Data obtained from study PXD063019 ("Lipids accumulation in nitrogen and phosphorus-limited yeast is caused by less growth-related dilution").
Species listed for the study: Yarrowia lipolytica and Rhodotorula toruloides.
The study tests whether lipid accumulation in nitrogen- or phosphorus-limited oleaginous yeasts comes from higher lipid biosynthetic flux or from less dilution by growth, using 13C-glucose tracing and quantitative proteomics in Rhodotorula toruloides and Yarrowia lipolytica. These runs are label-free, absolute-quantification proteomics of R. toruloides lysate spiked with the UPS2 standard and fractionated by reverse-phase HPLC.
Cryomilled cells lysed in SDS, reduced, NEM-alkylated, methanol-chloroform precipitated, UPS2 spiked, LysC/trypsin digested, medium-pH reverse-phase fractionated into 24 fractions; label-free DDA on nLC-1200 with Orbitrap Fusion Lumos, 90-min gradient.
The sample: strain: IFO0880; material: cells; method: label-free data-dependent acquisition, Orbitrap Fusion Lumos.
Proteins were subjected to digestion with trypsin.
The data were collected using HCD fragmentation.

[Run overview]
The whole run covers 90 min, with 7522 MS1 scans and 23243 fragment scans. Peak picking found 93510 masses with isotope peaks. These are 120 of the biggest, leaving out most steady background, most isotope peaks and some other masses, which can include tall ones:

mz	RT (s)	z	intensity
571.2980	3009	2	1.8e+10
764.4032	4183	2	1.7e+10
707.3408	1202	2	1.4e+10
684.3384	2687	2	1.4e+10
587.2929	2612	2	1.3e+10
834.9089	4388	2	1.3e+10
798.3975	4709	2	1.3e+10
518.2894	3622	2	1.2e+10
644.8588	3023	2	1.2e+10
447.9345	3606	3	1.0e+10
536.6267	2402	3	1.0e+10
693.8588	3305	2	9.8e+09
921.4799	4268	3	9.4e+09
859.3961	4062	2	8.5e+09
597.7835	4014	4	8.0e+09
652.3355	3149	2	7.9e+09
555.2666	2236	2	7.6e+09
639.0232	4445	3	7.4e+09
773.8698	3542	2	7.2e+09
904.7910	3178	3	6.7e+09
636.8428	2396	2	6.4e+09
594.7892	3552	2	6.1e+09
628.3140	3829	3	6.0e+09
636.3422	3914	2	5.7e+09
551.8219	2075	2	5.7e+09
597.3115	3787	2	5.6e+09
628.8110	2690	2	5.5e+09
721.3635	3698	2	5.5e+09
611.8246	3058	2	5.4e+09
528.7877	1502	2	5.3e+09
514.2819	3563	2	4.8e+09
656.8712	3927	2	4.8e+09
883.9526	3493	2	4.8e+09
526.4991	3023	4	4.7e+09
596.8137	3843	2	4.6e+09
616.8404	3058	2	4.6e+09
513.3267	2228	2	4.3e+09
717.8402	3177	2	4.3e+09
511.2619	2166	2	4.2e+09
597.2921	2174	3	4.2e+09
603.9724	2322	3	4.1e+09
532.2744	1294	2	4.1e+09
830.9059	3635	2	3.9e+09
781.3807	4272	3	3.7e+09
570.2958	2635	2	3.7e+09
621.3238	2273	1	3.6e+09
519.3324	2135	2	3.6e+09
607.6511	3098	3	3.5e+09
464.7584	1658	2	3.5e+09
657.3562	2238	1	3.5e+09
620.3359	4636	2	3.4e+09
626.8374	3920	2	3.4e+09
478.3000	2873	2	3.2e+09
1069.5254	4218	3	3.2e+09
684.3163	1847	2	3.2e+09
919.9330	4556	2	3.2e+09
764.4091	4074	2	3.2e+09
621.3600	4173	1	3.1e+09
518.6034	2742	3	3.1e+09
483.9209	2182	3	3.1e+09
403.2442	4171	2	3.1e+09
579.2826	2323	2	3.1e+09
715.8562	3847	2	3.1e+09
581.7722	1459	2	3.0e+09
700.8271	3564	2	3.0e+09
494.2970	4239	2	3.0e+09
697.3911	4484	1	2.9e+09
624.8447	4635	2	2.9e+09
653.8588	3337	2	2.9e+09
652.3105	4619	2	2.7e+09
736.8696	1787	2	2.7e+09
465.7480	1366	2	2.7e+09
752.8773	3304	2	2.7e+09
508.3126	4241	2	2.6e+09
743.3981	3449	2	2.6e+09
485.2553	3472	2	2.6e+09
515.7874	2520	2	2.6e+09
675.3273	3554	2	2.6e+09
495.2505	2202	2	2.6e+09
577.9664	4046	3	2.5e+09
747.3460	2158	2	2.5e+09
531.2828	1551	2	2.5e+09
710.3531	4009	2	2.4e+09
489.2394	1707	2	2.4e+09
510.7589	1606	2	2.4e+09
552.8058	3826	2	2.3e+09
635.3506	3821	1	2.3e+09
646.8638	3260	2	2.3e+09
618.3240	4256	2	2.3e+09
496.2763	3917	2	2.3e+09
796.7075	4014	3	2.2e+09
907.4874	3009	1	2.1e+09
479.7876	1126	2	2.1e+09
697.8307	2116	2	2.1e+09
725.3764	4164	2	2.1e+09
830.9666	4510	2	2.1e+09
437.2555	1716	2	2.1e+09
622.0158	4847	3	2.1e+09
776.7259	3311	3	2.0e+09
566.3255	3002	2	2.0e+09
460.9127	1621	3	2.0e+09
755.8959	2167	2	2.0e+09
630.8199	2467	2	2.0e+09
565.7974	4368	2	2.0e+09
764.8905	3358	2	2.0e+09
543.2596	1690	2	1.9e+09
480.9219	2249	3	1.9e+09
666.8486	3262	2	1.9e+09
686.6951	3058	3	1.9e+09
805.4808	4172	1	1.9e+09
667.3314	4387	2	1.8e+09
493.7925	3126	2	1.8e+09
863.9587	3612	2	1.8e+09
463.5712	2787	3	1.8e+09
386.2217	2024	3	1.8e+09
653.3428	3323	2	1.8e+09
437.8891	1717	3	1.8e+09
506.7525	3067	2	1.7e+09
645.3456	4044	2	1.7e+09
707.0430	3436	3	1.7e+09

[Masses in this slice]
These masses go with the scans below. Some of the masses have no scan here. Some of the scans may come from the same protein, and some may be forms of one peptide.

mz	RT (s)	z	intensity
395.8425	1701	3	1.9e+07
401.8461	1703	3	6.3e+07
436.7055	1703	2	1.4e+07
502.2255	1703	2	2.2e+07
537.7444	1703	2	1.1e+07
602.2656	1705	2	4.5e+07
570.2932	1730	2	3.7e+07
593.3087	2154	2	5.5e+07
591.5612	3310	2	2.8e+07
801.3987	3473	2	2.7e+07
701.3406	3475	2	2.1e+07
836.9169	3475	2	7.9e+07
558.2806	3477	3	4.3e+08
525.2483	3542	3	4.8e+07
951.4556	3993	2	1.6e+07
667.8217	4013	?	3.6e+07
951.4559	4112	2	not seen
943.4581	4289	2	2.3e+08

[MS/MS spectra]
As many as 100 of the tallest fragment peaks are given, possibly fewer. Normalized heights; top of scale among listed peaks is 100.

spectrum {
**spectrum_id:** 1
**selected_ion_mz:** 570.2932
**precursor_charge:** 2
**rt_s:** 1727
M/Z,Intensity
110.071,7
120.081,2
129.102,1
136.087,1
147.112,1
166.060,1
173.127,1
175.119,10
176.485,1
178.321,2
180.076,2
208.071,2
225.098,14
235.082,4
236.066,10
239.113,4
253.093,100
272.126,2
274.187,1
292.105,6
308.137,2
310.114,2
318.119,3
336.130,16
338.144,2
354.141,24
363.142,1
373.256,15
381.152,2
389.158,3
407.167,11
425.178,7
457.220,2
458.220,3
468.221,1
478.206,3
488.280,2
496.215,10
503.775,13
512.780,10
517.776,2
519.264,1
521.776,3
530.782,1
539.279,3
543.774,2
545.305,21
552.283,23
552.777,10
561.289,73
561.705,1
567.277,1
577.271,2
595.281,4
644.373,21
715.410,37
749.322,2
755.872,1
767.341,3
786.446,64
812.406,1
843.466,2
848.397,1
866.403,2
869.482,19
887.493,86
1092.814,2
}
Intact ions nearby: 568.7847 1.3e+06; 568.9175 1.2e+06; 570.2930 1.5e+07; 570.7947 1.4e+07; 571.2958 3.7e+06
Annotated peaks:
y1 +R	175.119
y2 +V	274.187
y3 +V	373.256
y4 +D	488.280
y5 +G	545.305
y6 +V	644.373
y7 +A	715.410
y8 +A	786.446
y9 +T	887.493
y10 2+ +H	512.780
b2 +DH	253.093
b3 +T	354.141
b4 +A	425.178
b5 +A	496.215
b6 +V	595.281
b9 +GDV	866.403
y9-H2O	869.482
y10-H2O 2+	503.775
b2-H2O	235.082
b3-H2O	336.130
b4-H2O	407.167
b5-H2O	478.206
b6-H2O	577.271
b8-H2O	749.322
b9-H2O	848.397
a2	225.098
a5	468.221
precursor-H2O 2+	561.289
internal HT	239.113
internal VGD	272.126
imm. H	110.071
Likeliest peptide: DHTAAVGDVVR
Certainty: 99%
From: Beta-lactamase-like protein (FGENESH: predicted gene_7.16, A0A0K3CGX1)

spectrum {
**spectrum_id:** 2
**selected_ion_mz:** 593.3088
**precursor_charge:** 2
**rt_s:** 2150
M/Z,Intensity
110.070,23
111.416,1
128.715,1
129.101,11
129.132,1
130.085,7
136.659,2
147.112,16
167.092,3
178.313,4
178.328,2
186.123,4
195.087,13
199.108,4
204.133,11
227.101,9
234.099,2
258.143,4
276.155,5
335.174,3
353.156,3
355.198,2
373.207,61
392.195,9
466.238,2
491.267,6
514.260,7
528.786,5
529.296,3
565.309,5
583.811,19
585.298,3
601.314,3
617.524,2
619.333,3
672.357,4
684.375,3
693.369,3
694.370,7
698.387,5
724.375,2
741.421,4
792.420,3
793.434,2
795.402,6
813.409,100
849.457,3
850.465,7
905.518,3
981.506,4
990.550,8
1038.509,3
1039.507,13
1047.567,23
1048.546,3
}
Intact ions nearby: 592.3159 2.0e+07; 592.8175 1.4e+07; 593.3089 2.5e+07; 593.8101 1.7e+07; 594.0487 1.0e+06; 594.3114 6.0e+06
Annotated peaks:
y1 +K	147.112
y2 +E	276.155
y3 +P	373.207
y5 +LD	601.314
y6 +A	672.357
y9 2+ +RLD	528.786
b4	514.260
b5 +A	585.298
b6 +L	698.387
b7 +D	813.409
b9 +PE	1039.507
y1-H2O	129.101
y1-NH3	130.085
y2-H2O	258.143
y3-H2O	355.198
b7-H2O	795.402
internal PE-CO	199.108
internal PE	227.101
Likeliest peptide: ERLDALDPEK
Certainty: 99%
From: Proteophosphoglycan ppg4 (FGENESH: predicted gene_6.334, A0A0K3CK08)

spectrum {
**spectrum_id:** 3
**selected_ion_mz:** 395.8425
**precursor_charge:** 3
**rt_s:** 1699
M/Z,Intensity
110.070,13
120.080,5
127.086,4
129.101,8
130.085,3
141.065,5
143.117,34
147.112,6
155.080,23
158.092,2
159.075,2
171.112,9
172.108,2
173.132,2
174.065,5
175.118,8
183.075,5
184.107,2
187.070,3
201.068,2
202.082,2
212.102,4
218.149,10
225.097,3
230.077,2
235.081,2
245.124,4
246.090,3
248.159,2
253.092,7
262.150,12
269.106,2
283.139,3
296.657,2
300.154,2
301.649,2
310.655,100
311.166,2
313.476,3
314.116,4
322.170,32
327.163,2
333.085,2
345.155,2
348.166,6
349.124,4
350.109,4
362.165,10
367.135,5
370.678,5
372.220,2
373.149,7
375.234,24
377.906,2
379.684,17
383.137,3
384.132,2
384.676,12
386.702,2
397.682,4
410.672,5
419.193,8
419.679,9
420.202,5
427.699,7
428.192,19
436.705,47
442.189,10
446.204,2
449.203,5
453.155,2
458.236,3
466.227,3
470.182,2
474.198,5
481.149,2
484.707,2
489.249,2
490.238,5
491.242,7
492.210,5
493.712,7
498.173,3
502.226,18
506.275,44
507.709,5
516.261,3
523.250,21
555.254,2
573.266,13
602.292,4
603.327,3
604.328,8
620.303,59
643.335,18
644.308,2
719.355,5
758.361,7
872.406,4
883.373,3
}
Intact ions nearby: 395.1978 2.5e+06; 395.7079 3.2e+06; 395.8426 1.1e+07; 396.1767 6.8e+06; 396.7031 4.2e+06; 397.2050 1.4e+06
Annotated peaks:
y1 +R	175.118
y2 +S	262.150
y3 +L	375.234
y4 +M	506.275
y5 +H	643.335
y5 2+	322.170
y6 +D	758.361
y6 2+	379.684
y7 +N	872.406
y7 2+	436.705
y8 2+ +M	502.226
b2 +[-18.0106]-EA	183.075
b3 +M	314.116
y1-NH3	158.092
y2-NH3	245.124
y4-NH3	489.249
y6-H2O 2+	370.678
y7-H2O 2+	427.699
y7-NH3 2+	428.192
y8-NH3 2+	493.712
a2	155.080
internal NDH	367.135
internal DHM	384.132
internal MNDH	498.173
imm. H	110.070
Likeliest peptide: [-18.0106]-EAMNDHMLSR
Certainty: 70%
From: RNA helicase (AAT19DRAFT_12967, A0A2T0AD62), if the peptide is right

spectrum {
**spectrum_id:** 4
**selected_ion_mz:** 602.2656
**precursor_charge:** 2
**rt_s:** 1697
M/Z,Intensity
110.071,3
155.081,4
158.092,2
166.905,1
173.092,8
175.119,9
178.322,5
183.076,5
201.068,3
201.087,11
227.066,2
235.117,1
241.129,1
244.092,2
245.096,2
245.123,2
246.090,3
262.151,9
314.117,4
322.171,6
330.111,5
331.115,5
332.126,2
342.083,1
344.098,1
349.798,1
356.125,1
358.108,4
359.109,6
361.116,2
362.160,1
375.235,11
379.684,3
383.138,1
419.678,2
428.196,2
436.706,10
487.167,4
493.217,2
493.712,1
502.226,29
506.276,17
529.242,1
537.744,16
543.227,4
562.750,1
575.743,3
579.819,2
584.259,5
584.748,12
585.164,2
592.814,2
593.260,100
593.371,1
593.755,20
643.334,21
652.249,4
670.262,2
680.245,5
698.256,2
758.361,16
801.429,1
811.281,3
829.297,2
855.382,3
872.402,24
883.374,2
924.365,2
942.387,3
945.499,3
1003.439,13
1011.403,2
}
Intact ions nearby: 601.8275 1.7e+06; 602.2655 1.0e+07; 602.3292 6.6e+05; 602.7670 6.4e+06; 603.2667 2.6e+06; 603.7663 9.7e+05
Annotated peaks:
y1 +R	175.119
y2 +S	262.151
y3 +L	375.235
y4 +M	506.276
y5 +H	643.334
y5 2+	322.171
y6 +D	758.361
y6 2+	379.684
y7 +N	872.402
y7 2+	436.706
y8 +M	1003.439
y8 2+	502.226
y9 2+ +A	537.744
b2 +EA	201.087
b3 +M	332.126
b6 +NDH	698.256
b7 +M	829.297
b8 +L	942.387
y1-NH3	158.092
y2-NH3	245.123
y7-NH3	855.382
y7-NH3 2+	428.196
y8-H2O 2+	493.217
y8-NH3 2+	493.712
b2-H2O	183.076
b3-H2O	314.117
b6-H2O	680.245
b7-H2O	811.281
b8-H2O	924.365
b9-H2O	1011.403
a2	173.092
a6	670.262
precursor-H2O 2+	593.260
precursor-NH3 2+	593.755
internal MN	246.090
internal MND	361.116
imm. H	110.071
Likeliest peptide: EAMNDHMLSR
Certainty: 99%
From: RNA helicase (AAT19DRAFT_12967, A0A2T0AD62)

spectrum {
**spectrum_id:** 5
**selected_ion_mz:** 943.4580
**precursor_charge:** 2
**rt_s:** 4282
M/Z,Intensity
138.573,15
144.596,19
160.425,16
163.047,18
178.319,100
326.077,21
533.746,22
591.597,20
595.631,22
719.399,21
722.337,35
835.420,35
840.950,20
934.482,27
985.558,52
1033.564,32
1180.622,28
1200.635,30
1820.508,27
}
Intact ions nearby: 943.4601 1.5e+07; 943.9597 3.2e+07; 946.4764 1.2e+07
Annotated peaks:
y8	722.337
y9 +L	835.420
y10 +V	934.482
y11 +V	1033.564
y12 +F	1180.622
Likeliest peptide: MFNANQFVVLSGETGSGK
Certainty: 90%
From: RNA helicase (AAT19DRAFT_12967, A0A2T0AD62)

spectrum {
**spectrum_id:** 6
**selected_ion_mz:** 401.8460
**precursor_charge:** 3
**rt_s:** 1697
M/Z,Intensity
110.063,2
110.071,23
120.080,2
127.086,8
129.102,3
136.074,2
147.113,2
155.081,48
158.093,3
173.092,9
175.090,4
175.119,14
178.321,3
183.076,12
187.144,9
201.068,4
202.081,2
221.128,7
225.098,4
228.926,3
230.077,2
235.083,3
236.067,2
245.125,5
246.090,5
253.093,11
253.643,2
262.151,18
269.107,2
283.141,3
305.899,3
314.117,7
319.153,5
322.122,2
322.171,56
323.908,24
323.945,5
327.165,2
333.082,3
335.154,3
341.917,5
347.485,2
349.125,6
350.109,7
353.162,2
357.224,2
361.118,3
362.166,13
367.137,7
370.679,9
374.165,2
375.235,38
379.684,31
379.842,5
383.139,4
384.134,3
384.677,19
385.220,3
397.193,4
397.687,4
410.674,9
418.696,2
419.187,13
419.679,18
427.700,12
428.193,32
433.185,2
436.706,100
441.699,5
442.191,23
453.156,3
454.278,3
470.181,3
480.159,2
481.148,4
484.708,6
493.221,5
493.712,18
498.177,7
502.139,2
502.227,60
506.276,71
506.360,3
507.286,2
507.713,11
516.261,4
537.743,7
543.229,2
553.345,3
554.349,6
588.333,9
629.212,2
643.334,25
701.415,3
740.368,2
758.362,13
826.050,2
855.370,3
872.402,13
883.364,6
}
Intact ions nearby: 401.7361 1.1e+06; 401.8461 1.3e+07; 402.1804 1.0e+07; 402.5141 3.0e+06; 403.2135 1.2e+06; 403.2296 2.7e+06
Same neutral mass as scan 4, at another charge and at about the same time. Shared peaks include that scan's y5, y5 2+, y6, y6 2+, y7, y7 2+, y8 2+ and y9 2+.
Annotated peaks:
y1 +R	175.119
y2 +S	262.151
y3 +L	375.235
y4 +M	506.276
y4 2+	253.643
y5 +H	643.334
y5 2+	322.171
y6 +D	758.362
y6 2+	379.684
y7 +N	872.402
y7 2+	436.706
y8 2+ +M	502.227
y8 3+	335.154
y9 2+ +A	537.743
y1-NH3	158.093
y2-NH3	245.125
y3-H2O	357.224
y6-H2O 2+	370.679
y7-NH3	855.370
y7-H2O 2+	427.700
y7-NH3 2+	428.193
y8-H2O 2+	493.221
y8-NH3 2+	493.712
b2-H2O	183.076
b3-H2O	314.117
a2	173.092
internal ND-CO	202.081
internal DH-CO	225.098
internal ND	230.077
internal MN	246.090
internal DH	253.093
internal HM	269.107
internal MND	361.118
internal NDH	367.137
internal DHM	384.134
internal MNDH	498.177
imm. H	110.071
Likeliest peptide: EAMNDHMLSR
Certainty: 99%
From: RNA helicase (AAT19DRAFT_12967, A0A2T0AD62)

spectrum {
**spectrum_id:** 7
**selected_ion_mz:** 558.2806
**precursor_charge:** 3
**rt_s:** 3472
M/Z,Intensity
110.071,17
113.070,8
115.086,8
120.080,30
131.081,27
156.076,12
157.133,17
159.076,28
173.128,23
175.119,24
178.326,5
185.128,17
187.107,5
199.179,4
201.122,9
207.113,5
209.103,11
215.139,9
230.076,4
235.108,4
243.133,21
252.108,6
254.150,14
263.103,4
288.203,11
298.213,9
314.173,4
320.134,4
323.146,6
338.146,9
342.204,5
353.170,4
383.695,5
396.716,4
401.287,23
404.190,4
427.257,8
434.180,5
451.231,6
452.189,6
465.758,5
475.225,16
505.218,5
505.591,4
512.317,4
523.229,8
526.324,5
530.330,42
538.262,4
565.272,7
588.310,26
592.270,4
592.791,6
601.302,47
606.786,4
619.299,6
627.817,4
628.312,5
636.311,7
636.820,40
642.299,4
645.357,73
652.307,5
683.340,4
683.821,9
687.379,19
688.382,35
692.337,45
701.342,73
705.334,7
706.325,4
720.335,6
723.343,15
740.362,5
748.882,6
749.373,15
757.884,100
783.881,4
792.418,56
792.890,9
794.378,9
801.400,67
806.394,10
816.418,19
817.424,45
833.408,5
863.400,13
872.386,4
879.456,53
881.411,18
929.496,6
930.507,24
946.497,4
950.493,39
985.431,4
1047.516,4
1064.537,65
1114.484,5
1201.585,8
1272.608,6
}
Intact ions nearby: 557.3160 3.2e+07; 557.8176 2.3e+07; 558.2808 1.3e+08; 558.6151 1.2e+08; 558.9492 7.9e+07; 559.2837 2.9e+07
Annotated peaks:
y1 +R	175.119
y2 +L	288.203
y3 +L	401.287
y4 +E	530.330
y5 +D	645.357
y6 +F	792.418
y6 2+	396.716
y7 +S	879.456
y8 +A	950.493
y9 +N	1064.537
y10 +H	1201.585
y10 2+	601.302
y11 2+ +A	636.820
y12 2+ +E	701.342
y13 2+ +I	757.884
y13 3+	505.591
y14 2+ +S	801.400
b2 +AS	159.076
b7	723.343
b8 +A	794.378
b9 +S	881.411
y4-H2O	512.317
y5-H2O 2+	314.173
y9-NH3	1047.516
y10-NH3 2+	592.791
y11-H2O 2+	627.817
y11-NH3 2+	628.312
y12-H2O 2+	692.337
y13-H2O 2+	748.882
y13-NH3 2+	749.373
y14-NH3 2+	792.890
b3-H2O	254.150
b7-H2O	705.334
b7-H2O 2+	353.170
b9-H2O	863.400
a2	131.081
internal SI-CO	173.128
internal SI	201.122
internal SF-CO	207.113
internal AH	209.103
internal IE-CO	215.139
internal SF	235.108
internal IE	243.133
internal HN	252.108
internal FD	263.103
internal EAH-H2O	320.134
internal AHN	323.146
internal EAH	338.146
internal IEAH	451.231
internal EAHN	452.189
imm. H	110.071
imm. F	120.080
Likeliest peptide: ASIEAHNASFDELLR
Certainty: 99%
From: Proteophosphoglycan ppg4 (FGENESH: predicted gene_6.334, A0A0K3CK08)
Probably mixed in: ALIEVIANDR (2+), giving b2 185.128, b3 298.213, y3 404.190, b4 427.257, y4 475.225, b5 526.324, y5 588.310, y6 687.379, y7 816.418

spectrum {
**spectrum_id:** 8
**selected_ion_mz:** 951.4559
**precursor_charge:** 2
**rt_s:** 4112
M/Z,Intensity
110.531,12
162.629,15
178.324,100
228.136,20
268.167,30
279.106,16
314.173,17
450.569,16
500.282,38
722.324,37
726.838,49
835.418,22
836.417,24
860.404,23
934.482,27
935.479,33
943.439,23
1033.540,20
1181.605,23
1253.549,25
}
Compared with scan 5, this peptide measures about 16.00 Da heavier. The peaks in common include that scan's y8, y9, y10 and y11.
Annotated peaks:
y8	722.324
y9 +L	835.418
y10 +V	934.482
y11 +V	1033.540
y9 13C	836.417
Likeliest peptide: M[+15.9949]FNANQFVVLSGETGSGK
Certainty: 60%
From: RNA helicase (AAT19DRAFT_12967, A0A2T0AD62), if the peptide is right

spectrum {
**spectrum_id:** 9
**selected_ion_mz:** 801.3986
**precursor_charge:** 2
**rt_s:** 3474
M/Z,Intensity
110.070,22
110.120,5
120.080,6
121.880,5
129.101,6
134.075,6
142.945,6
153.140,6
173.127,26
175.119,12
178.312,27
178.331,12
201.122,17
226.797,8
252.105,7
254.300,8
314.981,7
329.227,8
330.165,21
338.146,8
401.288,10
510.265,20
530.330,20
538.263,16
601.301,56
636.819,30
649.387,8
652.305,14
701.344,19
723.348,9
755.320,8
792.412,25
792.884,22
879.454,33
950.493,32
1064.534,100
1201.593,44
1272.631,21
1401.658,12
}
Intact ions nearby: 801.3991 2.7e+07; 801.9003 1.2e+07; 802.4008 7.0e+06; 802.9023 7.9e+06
Relative to scan 7, this peptide measures about 71.04 Da lighter. Recurring here: that scan's y4, y7, y8, y9, y10, y10 2+, y11 2+ and y12 2+. Shifted by that mass: scan 7's b7 to 652.305 (b6 here), b8 to 723.348 (b7 here).
Annotated peaks:
y1 +R	175.119
y3 +LL	401.288
y4 +E	530.330
y7 +SFD	879.454
y8 +A	950.493
y9 +N	1064.534
y10 +H	1201.593
y10 2+	601.301
y11 +A	1272.631
y11 2+	636.819
y12 +E	1401.658
y12 2+	701.344
b2 +SI	201.122
b3 +E	330.165
b5 +AH	538.263
b6 +N	652.305
b7 +A	723.348
a2	173.127
a5	510.265
precursor-NH3 2+	792.884
internal EAH	338.146
imm. H	110.070
imm. F	120.080
Likeliest peptide: SIEAHNASFDELLR
Certainty: 99%
From: Proteophosphoglycan ppg4 (FGENESH: predicted gene_6.334, A0A0K3CK08)

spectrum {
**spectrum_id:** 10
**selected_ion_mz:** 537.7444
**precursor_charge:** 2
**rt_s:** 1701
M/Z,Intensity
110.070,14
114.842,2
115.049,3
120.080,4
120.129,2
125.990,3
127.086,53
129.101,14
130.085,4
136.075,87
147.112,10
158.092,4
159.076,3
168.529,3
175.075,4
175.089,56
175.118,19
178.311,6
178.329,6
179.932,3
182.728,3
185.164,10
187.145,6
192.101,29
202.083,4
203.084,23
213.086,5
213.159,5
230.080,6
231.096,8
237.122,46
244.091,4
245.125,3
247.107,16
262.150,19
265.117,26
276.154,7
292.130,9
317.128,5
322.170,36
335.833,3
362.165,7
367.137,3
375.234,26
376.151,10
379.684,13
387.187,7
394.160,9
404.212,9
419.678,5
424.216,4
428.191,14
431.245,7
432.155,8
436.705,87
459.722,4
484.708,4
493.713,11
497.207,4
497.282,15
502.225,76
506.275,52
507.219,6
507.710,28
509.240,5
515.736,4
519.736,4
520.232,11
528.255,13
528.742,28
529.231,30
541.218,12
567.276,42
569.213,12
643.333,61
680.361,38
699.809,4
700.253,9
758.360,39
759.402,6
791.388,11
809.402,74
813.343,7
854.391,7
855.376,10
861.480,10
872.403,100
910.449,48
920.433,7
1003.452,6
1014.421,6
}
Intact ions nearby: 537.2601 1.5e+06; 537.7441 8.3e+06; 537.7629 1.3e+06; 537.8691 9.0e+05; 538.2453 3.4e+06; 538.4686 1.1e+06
Compared with scan 6, this peptide measures about 129.04 Da lighter. The two peak together, so the shorter may have broken off the longer in the ion source. Recurring here: that scan's y4, y5, y5 2+, y6, y6 2+, y7, y7 2+ and y8 2+.
Annotated peaks:
y1 +R	175.118
y2 +S	262.150
y3 +L	375.234
y4 +M	506.275
y5 +H	643.333
y5 2+	322.170
y6 +D	758.360
y6 2+	379.684
y7 +N	872.403
y7 2+	436.705
y8 +M	1003.452
y8 2+	502.225
b2 +AM	203.084
b3 +N	317.128
b4 +D	432.155
b5 +H	569.213
b6 +M	700.253
b7 +L	813.343
y1-NH3	158.092
y2-NH3	245.125
y7-H2O	854.391
y7-NH3	855.376
y7-NH3 2+	428.191
y8-NH3 2+	493.713
a2	175.089
a5	541.218
precursor-H2O 2+	528.742
precursor-NH3 2+	529.231
internal NDH	367.137
imm. H	110.070
Likeliest peptide: AMNDHMLSR
Certainty: 99%
From: RNA helicase (AAT19DRAFT_12967, A0A2T0AD62)

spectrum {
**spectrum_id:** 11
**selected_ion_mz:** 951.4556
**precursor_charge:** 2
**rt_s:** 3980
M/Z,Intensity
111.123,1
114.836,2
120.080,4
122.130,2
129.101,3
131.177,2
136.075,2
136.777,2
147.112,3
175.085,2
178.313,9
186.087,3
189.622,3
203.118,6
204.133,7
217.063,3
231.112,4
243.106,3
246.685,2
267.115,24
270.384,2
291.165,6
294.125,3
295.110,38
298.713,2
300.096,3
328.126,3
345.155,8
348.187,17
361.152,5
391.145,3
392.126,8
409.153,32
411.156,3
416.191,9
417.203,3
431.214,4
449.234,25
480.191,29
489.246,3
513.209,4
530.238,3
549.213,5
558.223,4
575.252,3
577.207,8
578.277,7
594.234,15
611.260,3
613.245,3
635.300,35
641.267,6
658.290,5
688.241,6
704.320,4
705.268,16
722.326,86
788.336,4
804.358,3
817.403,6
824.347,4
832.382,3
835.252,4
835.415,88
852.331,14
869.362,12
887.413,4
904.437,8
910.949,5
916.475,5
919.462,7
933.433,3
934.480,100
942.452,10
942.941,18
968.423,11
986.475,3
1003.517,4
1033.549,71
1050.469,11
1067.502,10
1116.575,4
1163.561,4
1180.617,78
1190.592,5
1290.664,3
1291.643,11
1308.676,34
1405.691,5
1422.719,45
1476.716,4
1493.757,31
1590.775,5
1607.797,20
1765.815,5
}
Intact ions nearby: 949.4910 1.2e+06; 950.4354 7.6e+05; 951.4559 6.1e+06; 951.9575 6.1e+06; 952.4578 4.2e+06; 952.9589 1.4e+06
Relative to scan 5, this peptide measures about 16.00 Da heavier. Recurring here: that scan's y8, y9, y10, y11 and y12.
Annotated peaks:
y1 +K	147.112
y2 +G	204.133
y3 +S	291.165
y4 +G	348.187
y5 +T	449.234
y6 +E	578.277
y7 +G	635.300
y8 +S	722.326
y9 +L	835.415
y10 +V	934.480
y11 +V	1033.549
y12 +F	1180.617
y13 +Q	1308.676
y14 +N	1422.719
y15 +A	1493.757
y16 +N	1607.797
b2 +M[+15.9949]F	295.110
b3 +N	409.153
b4 +A	480.191
b5 +N	594.234
b7 +QF	869.362
b8 +V	968.423
b9 +V	1067.502
y1-H2O	129.101
y8-H2O	704.320
y9-H2O	817.403
y10-H2O	916.475
y13-H2O	1290.664
y13-NH3	1291.643
y14-NH3	1405.691
y15-NH3	1476.716
y16-NH3	1590.775
b2-CH4SO	231.112
b3-CH4SO	345.155
b3-H2O	391.145
b3-NH3	392.126
b4-CH4SO	416.191
b5-CH4SO	530.238
b5-NH3	577.207
b6-CH4SO	658.290
b6-NH3	705.268
b7-NH3	852.331
b9-NH3	1050.469
b10-CH4SO	1116.575
b10-NH3	1163.561
a2	267.115
precursor-H2O 2+	942.452
precursor-NH3 2+	942.941
internal NA	186.087
internal NQ	243.106
internal NQFV	489.246
imm. F	120.080
Likeliest peptide: M[+15.9949]FNANQFVVLSGETGSGK
Certainty: 99%
From: RNA helicase (AAT19DRAFT_12967, A0A2T0AD62)

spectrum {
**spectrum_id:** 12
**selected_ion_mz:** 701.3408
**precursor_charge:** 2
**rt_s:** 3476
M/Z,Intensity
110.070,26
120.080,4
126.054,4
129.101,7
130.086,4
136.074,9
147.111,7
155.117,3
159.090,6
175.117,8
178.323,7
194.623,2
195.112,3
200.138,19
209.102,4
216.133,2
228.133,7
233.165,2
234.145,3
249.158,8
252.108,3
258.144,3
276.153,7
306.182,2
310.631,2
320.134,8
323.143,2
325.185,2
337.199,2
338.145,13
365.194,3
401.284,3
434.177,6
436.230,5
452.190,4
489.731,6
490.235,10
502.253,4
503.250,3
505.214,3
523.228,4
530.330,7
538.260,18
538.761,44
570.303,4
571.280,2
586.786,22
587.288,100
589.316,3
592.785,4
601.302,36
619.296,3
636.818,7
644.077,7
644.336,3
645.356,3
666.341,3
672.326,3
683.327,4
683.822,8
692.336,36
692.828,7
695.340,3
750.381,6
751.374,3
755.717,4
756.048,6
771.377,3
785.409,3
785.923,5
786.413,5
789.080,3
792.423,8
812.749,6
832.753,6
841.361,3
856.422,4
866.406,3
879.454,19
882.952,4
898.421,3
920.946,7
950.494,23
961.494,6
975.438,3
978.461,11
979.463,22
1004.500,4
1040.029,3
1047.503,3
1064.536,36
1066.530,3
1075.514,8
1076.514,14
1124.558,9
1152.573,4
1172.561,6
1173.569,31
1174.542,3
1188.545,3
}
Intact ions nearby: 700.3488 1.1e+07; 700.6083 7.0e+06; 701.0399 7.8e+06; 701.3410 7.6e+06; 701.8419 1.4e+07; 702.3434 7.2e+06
Compared with scan 9, this peptide measures about 200.12 Da lighter. The two peak together, so the shorter may have broken off the longer in the ion source. Recurring here: scan 9's y1, y3, y4, y7, y8, y9, y10 2+ and y11 2+. Shifted by that mass: scan 9's b5 to 338.145 (b3 here), b6 to 452.190 (b4 here), b7 to 523.228 (b5 here).
Annotated peaks:
y1 +R	175.117
y3 +LL	401.284
y4 +E	530.330
y5 +D	645.356
y6 +F	792.423
y7 +S	879.454
y8 +A	950.494
y9 +N	1064.536
y10 2+ +H	601.302
y11 2+ +A	636.818
b3 +EAH	338.145
b4 +N	452.190
b5 +A	523.228
y9-NH3	1047.503
y10-NH3 2+	592.785
b3-H2O	320.134
b4-H2O	434.177
b5-H2O	505.214
precursor-H2O 2+	692.336
precursor-NH3 2+	692.828
imm. H	110.070
imm. F	120.080
Likeliest peptide: EAHNASFDELLR
Certainty: 99%
From: Proteophosphoglycan ppg4 (FGENESH: predicted gene_6.334, A0A0K3CK08)

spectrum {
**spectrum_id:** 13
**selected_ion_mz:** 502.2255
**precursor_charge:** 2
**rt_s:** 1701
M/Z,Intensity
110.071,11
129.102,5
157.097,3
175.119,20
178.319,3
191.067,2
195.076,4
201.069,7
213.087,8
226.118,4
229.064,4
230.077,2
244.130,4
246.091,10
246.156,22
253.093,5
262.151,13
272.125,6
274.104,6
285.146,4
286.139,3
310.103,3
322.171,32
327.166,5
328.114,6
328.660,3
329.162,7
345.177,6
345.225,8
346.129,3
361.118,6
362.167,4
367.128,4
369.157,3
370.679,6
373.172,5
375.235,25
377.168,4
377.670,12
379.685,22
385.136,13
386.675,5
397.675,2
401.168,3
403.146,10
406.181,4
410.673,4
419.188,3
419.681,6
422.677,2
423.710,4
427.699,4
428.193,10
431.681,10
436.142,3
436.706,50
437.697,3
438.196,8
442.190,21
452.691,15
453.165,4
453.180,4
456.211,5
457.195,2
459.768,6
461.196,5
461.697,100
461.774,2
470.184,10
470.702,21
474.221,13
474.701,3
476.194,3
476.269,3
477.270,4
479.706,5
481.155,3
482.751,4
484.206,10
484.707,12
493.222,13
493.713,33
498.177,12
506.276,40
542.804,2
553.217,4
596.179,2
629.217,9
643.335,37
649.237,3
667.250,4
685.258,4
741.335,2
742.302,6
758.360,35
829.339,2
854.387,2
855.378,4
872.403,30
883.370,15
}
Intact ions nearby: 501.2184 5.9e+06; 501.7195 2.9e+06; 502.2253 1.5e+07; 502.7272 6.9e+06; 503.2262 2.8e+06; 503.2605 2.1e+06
Compared with scan 10, the neutral mass is about 71.04 Da lighter. The two peak together, so the shorter may have broken off the longer in the ion source. Shared peaks include that scan's y3, y4, y5, y5 2+, y6, y6 2+, y7 and y7 2+. Shifted by that mass: scan 10's b3 to 246.091 (b2 here), b4 to 361.118 (b3 here), b5 to 498.177 (b4 here), b6 to 629.217 (b5 here), b7 to 742.302 (b6 here).
Annotated peaks:
y1 +R	175.119
y2 +S	262.151
y3 +L	375.235
y4 +M	506.276
y5 +H	643.335
y5 2+	322.171
y6 +D	758.360
y6 2+	379.685
y7 +N	872.403
y7 2+	436.706
b2 +MN	246.091
b3 +D	361.118
b4 +H	498.177
b5 +M	629.217
b6 +L	742.302
b7 +S	829.339
y6-NH3	741.335
y6-H2O 2+	370.679
y7-H2O	854.387
y7-NH3	855.378
y7-H2O 2+	427.699
y7-NH3 2+	428.193
b2-NH3	229.064
b4-NH3	481.155
a4	470.184
precursor-H2O 2+	493.222
precursor-NH3 2+	493.713
internal ND	230.077
internal DH	253.093
imm. H	110.071
Likeliest peptide: MNDHMLSR
Certainty: 99%
From: RNA helicase (AAT19DRAFT_12967, A0A2T0AD62)

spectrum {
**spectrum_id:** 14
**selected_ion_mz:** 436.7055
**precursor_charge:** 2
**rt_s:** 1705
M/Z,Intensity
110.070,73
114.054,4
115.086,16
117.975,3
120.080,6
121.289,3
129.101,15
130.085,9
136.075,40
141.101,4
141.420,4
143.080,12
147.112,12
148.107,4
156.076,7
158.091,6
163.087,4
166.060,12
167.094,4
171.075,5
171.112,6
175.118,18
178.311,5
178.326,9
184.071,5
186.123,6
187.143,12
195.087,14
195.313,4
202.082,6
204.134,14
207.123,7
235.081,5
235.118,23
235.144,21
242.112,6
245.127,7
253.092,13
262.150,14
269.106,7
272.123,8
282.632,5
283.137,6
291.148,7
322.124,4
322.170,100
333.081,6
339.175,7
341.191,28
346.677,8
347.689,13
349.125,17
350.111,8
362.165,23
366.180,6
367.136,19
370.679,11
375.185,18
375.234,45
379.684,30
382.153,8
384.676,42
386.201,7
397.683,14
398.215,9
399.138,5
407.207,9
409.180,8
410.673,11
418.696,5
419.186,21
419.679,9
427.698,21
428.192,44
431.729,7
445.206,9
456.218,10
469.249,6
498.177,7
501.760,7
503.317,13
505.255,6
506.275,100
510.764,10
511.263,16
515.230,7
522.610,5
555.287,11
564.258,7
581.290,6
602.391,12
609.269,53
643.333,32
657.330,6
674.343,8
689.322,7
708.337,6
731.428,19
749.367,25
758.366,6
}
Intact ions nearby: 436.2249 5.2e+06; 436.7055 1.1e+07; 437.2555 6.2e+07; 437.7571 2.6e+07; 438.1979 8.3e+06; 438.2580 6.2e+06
Compared with scan 13, this peptide measures about 131.04 Da lighter. The two peak together, so the shorter may have broken off the longer in the ion source. Shared peaks include scan 13's y1, y2, y3, y4, y5, y5 2+, y6 and y6 2+. Moved by the same mass: scan 13's b4 to 367.136 (b3 here), b5 to 498.177 (b4 here).
Annotated peaks:
y1 +R	175.118
y2 +S	262.150
y3 +L	375.234
y4 +M	506.275
y5 +H	643.333
y5 2+	322.170
y6 +D	758.366
y6 2+	379.684
b3 +NDH	367.136
b4 +M	498.177
y1-NH3	158.091
y2-NH3	245.127
y6-H2O 2+	370.679
b3-H2O	349.125
b3-NH3	350.111
a2	202.082
precursor-H2O 2+	427.698
precursor-NH3 2+	428.192
imm. H	110.070
Likeliest peptide: NDHMLSR
Certainty: 99%
From: RNA helicase (AAT19DRAFT_12967, A0A2T0AD62)

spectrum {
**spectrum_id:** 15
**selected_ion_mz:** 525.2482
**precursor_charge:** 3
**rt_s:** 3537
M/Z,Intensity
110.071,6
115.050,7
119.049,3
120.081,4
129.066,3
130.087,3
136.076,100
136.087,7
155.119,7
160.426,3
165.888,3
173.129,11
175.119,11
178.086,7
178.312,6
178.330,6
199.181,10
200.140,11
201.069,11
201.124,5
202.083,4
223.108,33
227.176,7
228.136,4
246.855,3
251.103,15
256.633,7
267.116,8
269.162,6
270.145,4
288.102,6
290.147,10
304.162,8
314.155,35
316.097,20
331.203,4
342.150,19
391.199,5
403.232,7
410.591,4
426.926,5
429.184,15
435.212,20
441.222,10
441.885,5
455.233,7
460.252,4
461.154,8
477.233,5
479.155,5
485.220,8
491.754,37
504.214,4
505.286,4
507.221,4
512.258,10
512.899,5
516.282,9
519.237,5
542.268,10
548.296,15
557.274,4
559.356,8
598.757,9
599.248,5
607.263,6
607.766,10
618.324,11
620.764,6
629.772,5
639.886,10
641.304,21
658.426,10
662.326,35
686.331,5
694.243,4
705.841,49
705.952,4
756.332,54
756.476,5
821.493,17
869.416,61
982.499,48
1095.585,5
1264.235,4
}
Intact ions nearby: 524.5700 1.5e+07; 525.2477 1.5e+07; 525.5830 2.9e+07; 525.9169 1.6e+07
Annotated peaks:
y1 +R	175.119
y2 +E	304.162
y3 +H	441.222
y4 +A	512.258
y4 2+	256.633
y5 +E	641.304
y6 +D	756.332
y7 +L	869.416
y7 2+	435.212
y8 +I	982.499
y8 2+	491.754
y9 +I	1095.585
y9 2+	548.296
y10 2+ +C[+125.0477]	662.326
y10 3+	441.885
y11 2+ +S	705.841
b2 +YS	251.103
b3 +C[+125.0477]	479.155
b3-H2O	461.154
a2	223.108
internal II-CO	199.181
internal II	227.176
internal SC[+125.0477]-CO	288.102
internal C[+125.0477]I-CO	314.155
internal SC[+125.0477]	316.097
internal C[+125.0477]I	342.150
internal SC[+125.0477]I	429.184
internal C[+125.0477]II	455.233
internal SC[+125.0477]II	542.268
imm. H	110.071
imm. Y	136.076
Likeliest peptide: YSC[+125.0477]IILDEAHER
Certainty: 99%
From: RNA helicase (AAT19DRAFT_12967, A0A2T0AD62)

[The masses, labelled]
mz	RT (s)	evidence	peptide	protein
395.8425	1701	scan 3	[-18.0106]-EAMNDHMLSR (uncertain)	RNA helicase (A0A2T0AD62), if the peptide is right
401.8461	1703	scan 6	EAMNDHMLSR	RNA helicase (A0A2T0AD62)
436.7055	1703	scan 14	NDHMLSR	RNA helicase (A0A2T0AD62)
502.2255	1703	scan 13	MNDHMLSR	RNA helicase (A0A2T0AD62)
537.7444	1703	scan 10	AMNDHMLSR	RNA helicase (A0A2T0AD62)
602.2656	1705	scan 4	EAMNDHMLSR	RNA helicase (A0A2T0AD62)
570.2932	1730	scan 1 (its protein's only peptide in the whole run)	DHTAAVGDVVR	Beta-lactamase-like protein (A0A0K3CGX1) (rests on one peptide)
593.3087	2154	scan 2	ERLDALDPEK	Proteophosphoglycan ppg4 (A0A0K3CK08)
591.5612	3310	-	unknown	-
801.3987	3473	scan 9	SIEAHNASFDELLR	Proteophosphoglycan ppg4 (A0A0K3CK08)
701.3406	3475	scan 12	EAHNASFDELLR	Proteophosphoglycan ppg4 (A0A0K3CK08)
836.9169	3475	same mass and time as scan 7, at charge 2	ASIEAHNASFDELLR	Proteophosphoglycan ppg4 (A0A0K3CK08)
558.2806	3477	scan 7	ASIEAHNASFDELLR	Proteophosphoglycan ppg4 (A0A0K3CK08)
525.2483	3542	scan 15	YSC[+125.0477]IILDEAHER	RNA helicase (A0A2T0AD62)
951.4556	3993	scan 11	M[+15.9949]FNANQFVVLSGETGSGK	RNA helicase (A0A2T0AD62)
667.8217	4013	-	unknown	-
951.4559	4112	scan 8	M[+15.9949]FNANQFVVLSGETGSGK (uncertain)	RNA helicase (A0A2T0AD62), if the peptide is right
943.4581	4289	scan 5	MFNANQFVVLSGETGSGK	RNA helicase (A0A2T0AD62)

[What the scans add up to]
- Scans 2, 7, 9 and 12: 4 peptides of Proteophosphoglycan ppg4 (FGENESH: predicted gene_6.334, A0A0K3CK08). These scans cover residues 773-787 and 1142-1151 of its 1268 residues.
- Scans 4, 5, 6, 10, 11, 13, 14 and 15: 6 peptides of RNA helicase (AAT19DRAFT_12967, A0A2T0AD62). These scans cover residues 96-113 and 192-213 of its 825 residues. Scans 3 and 8 may belong here too.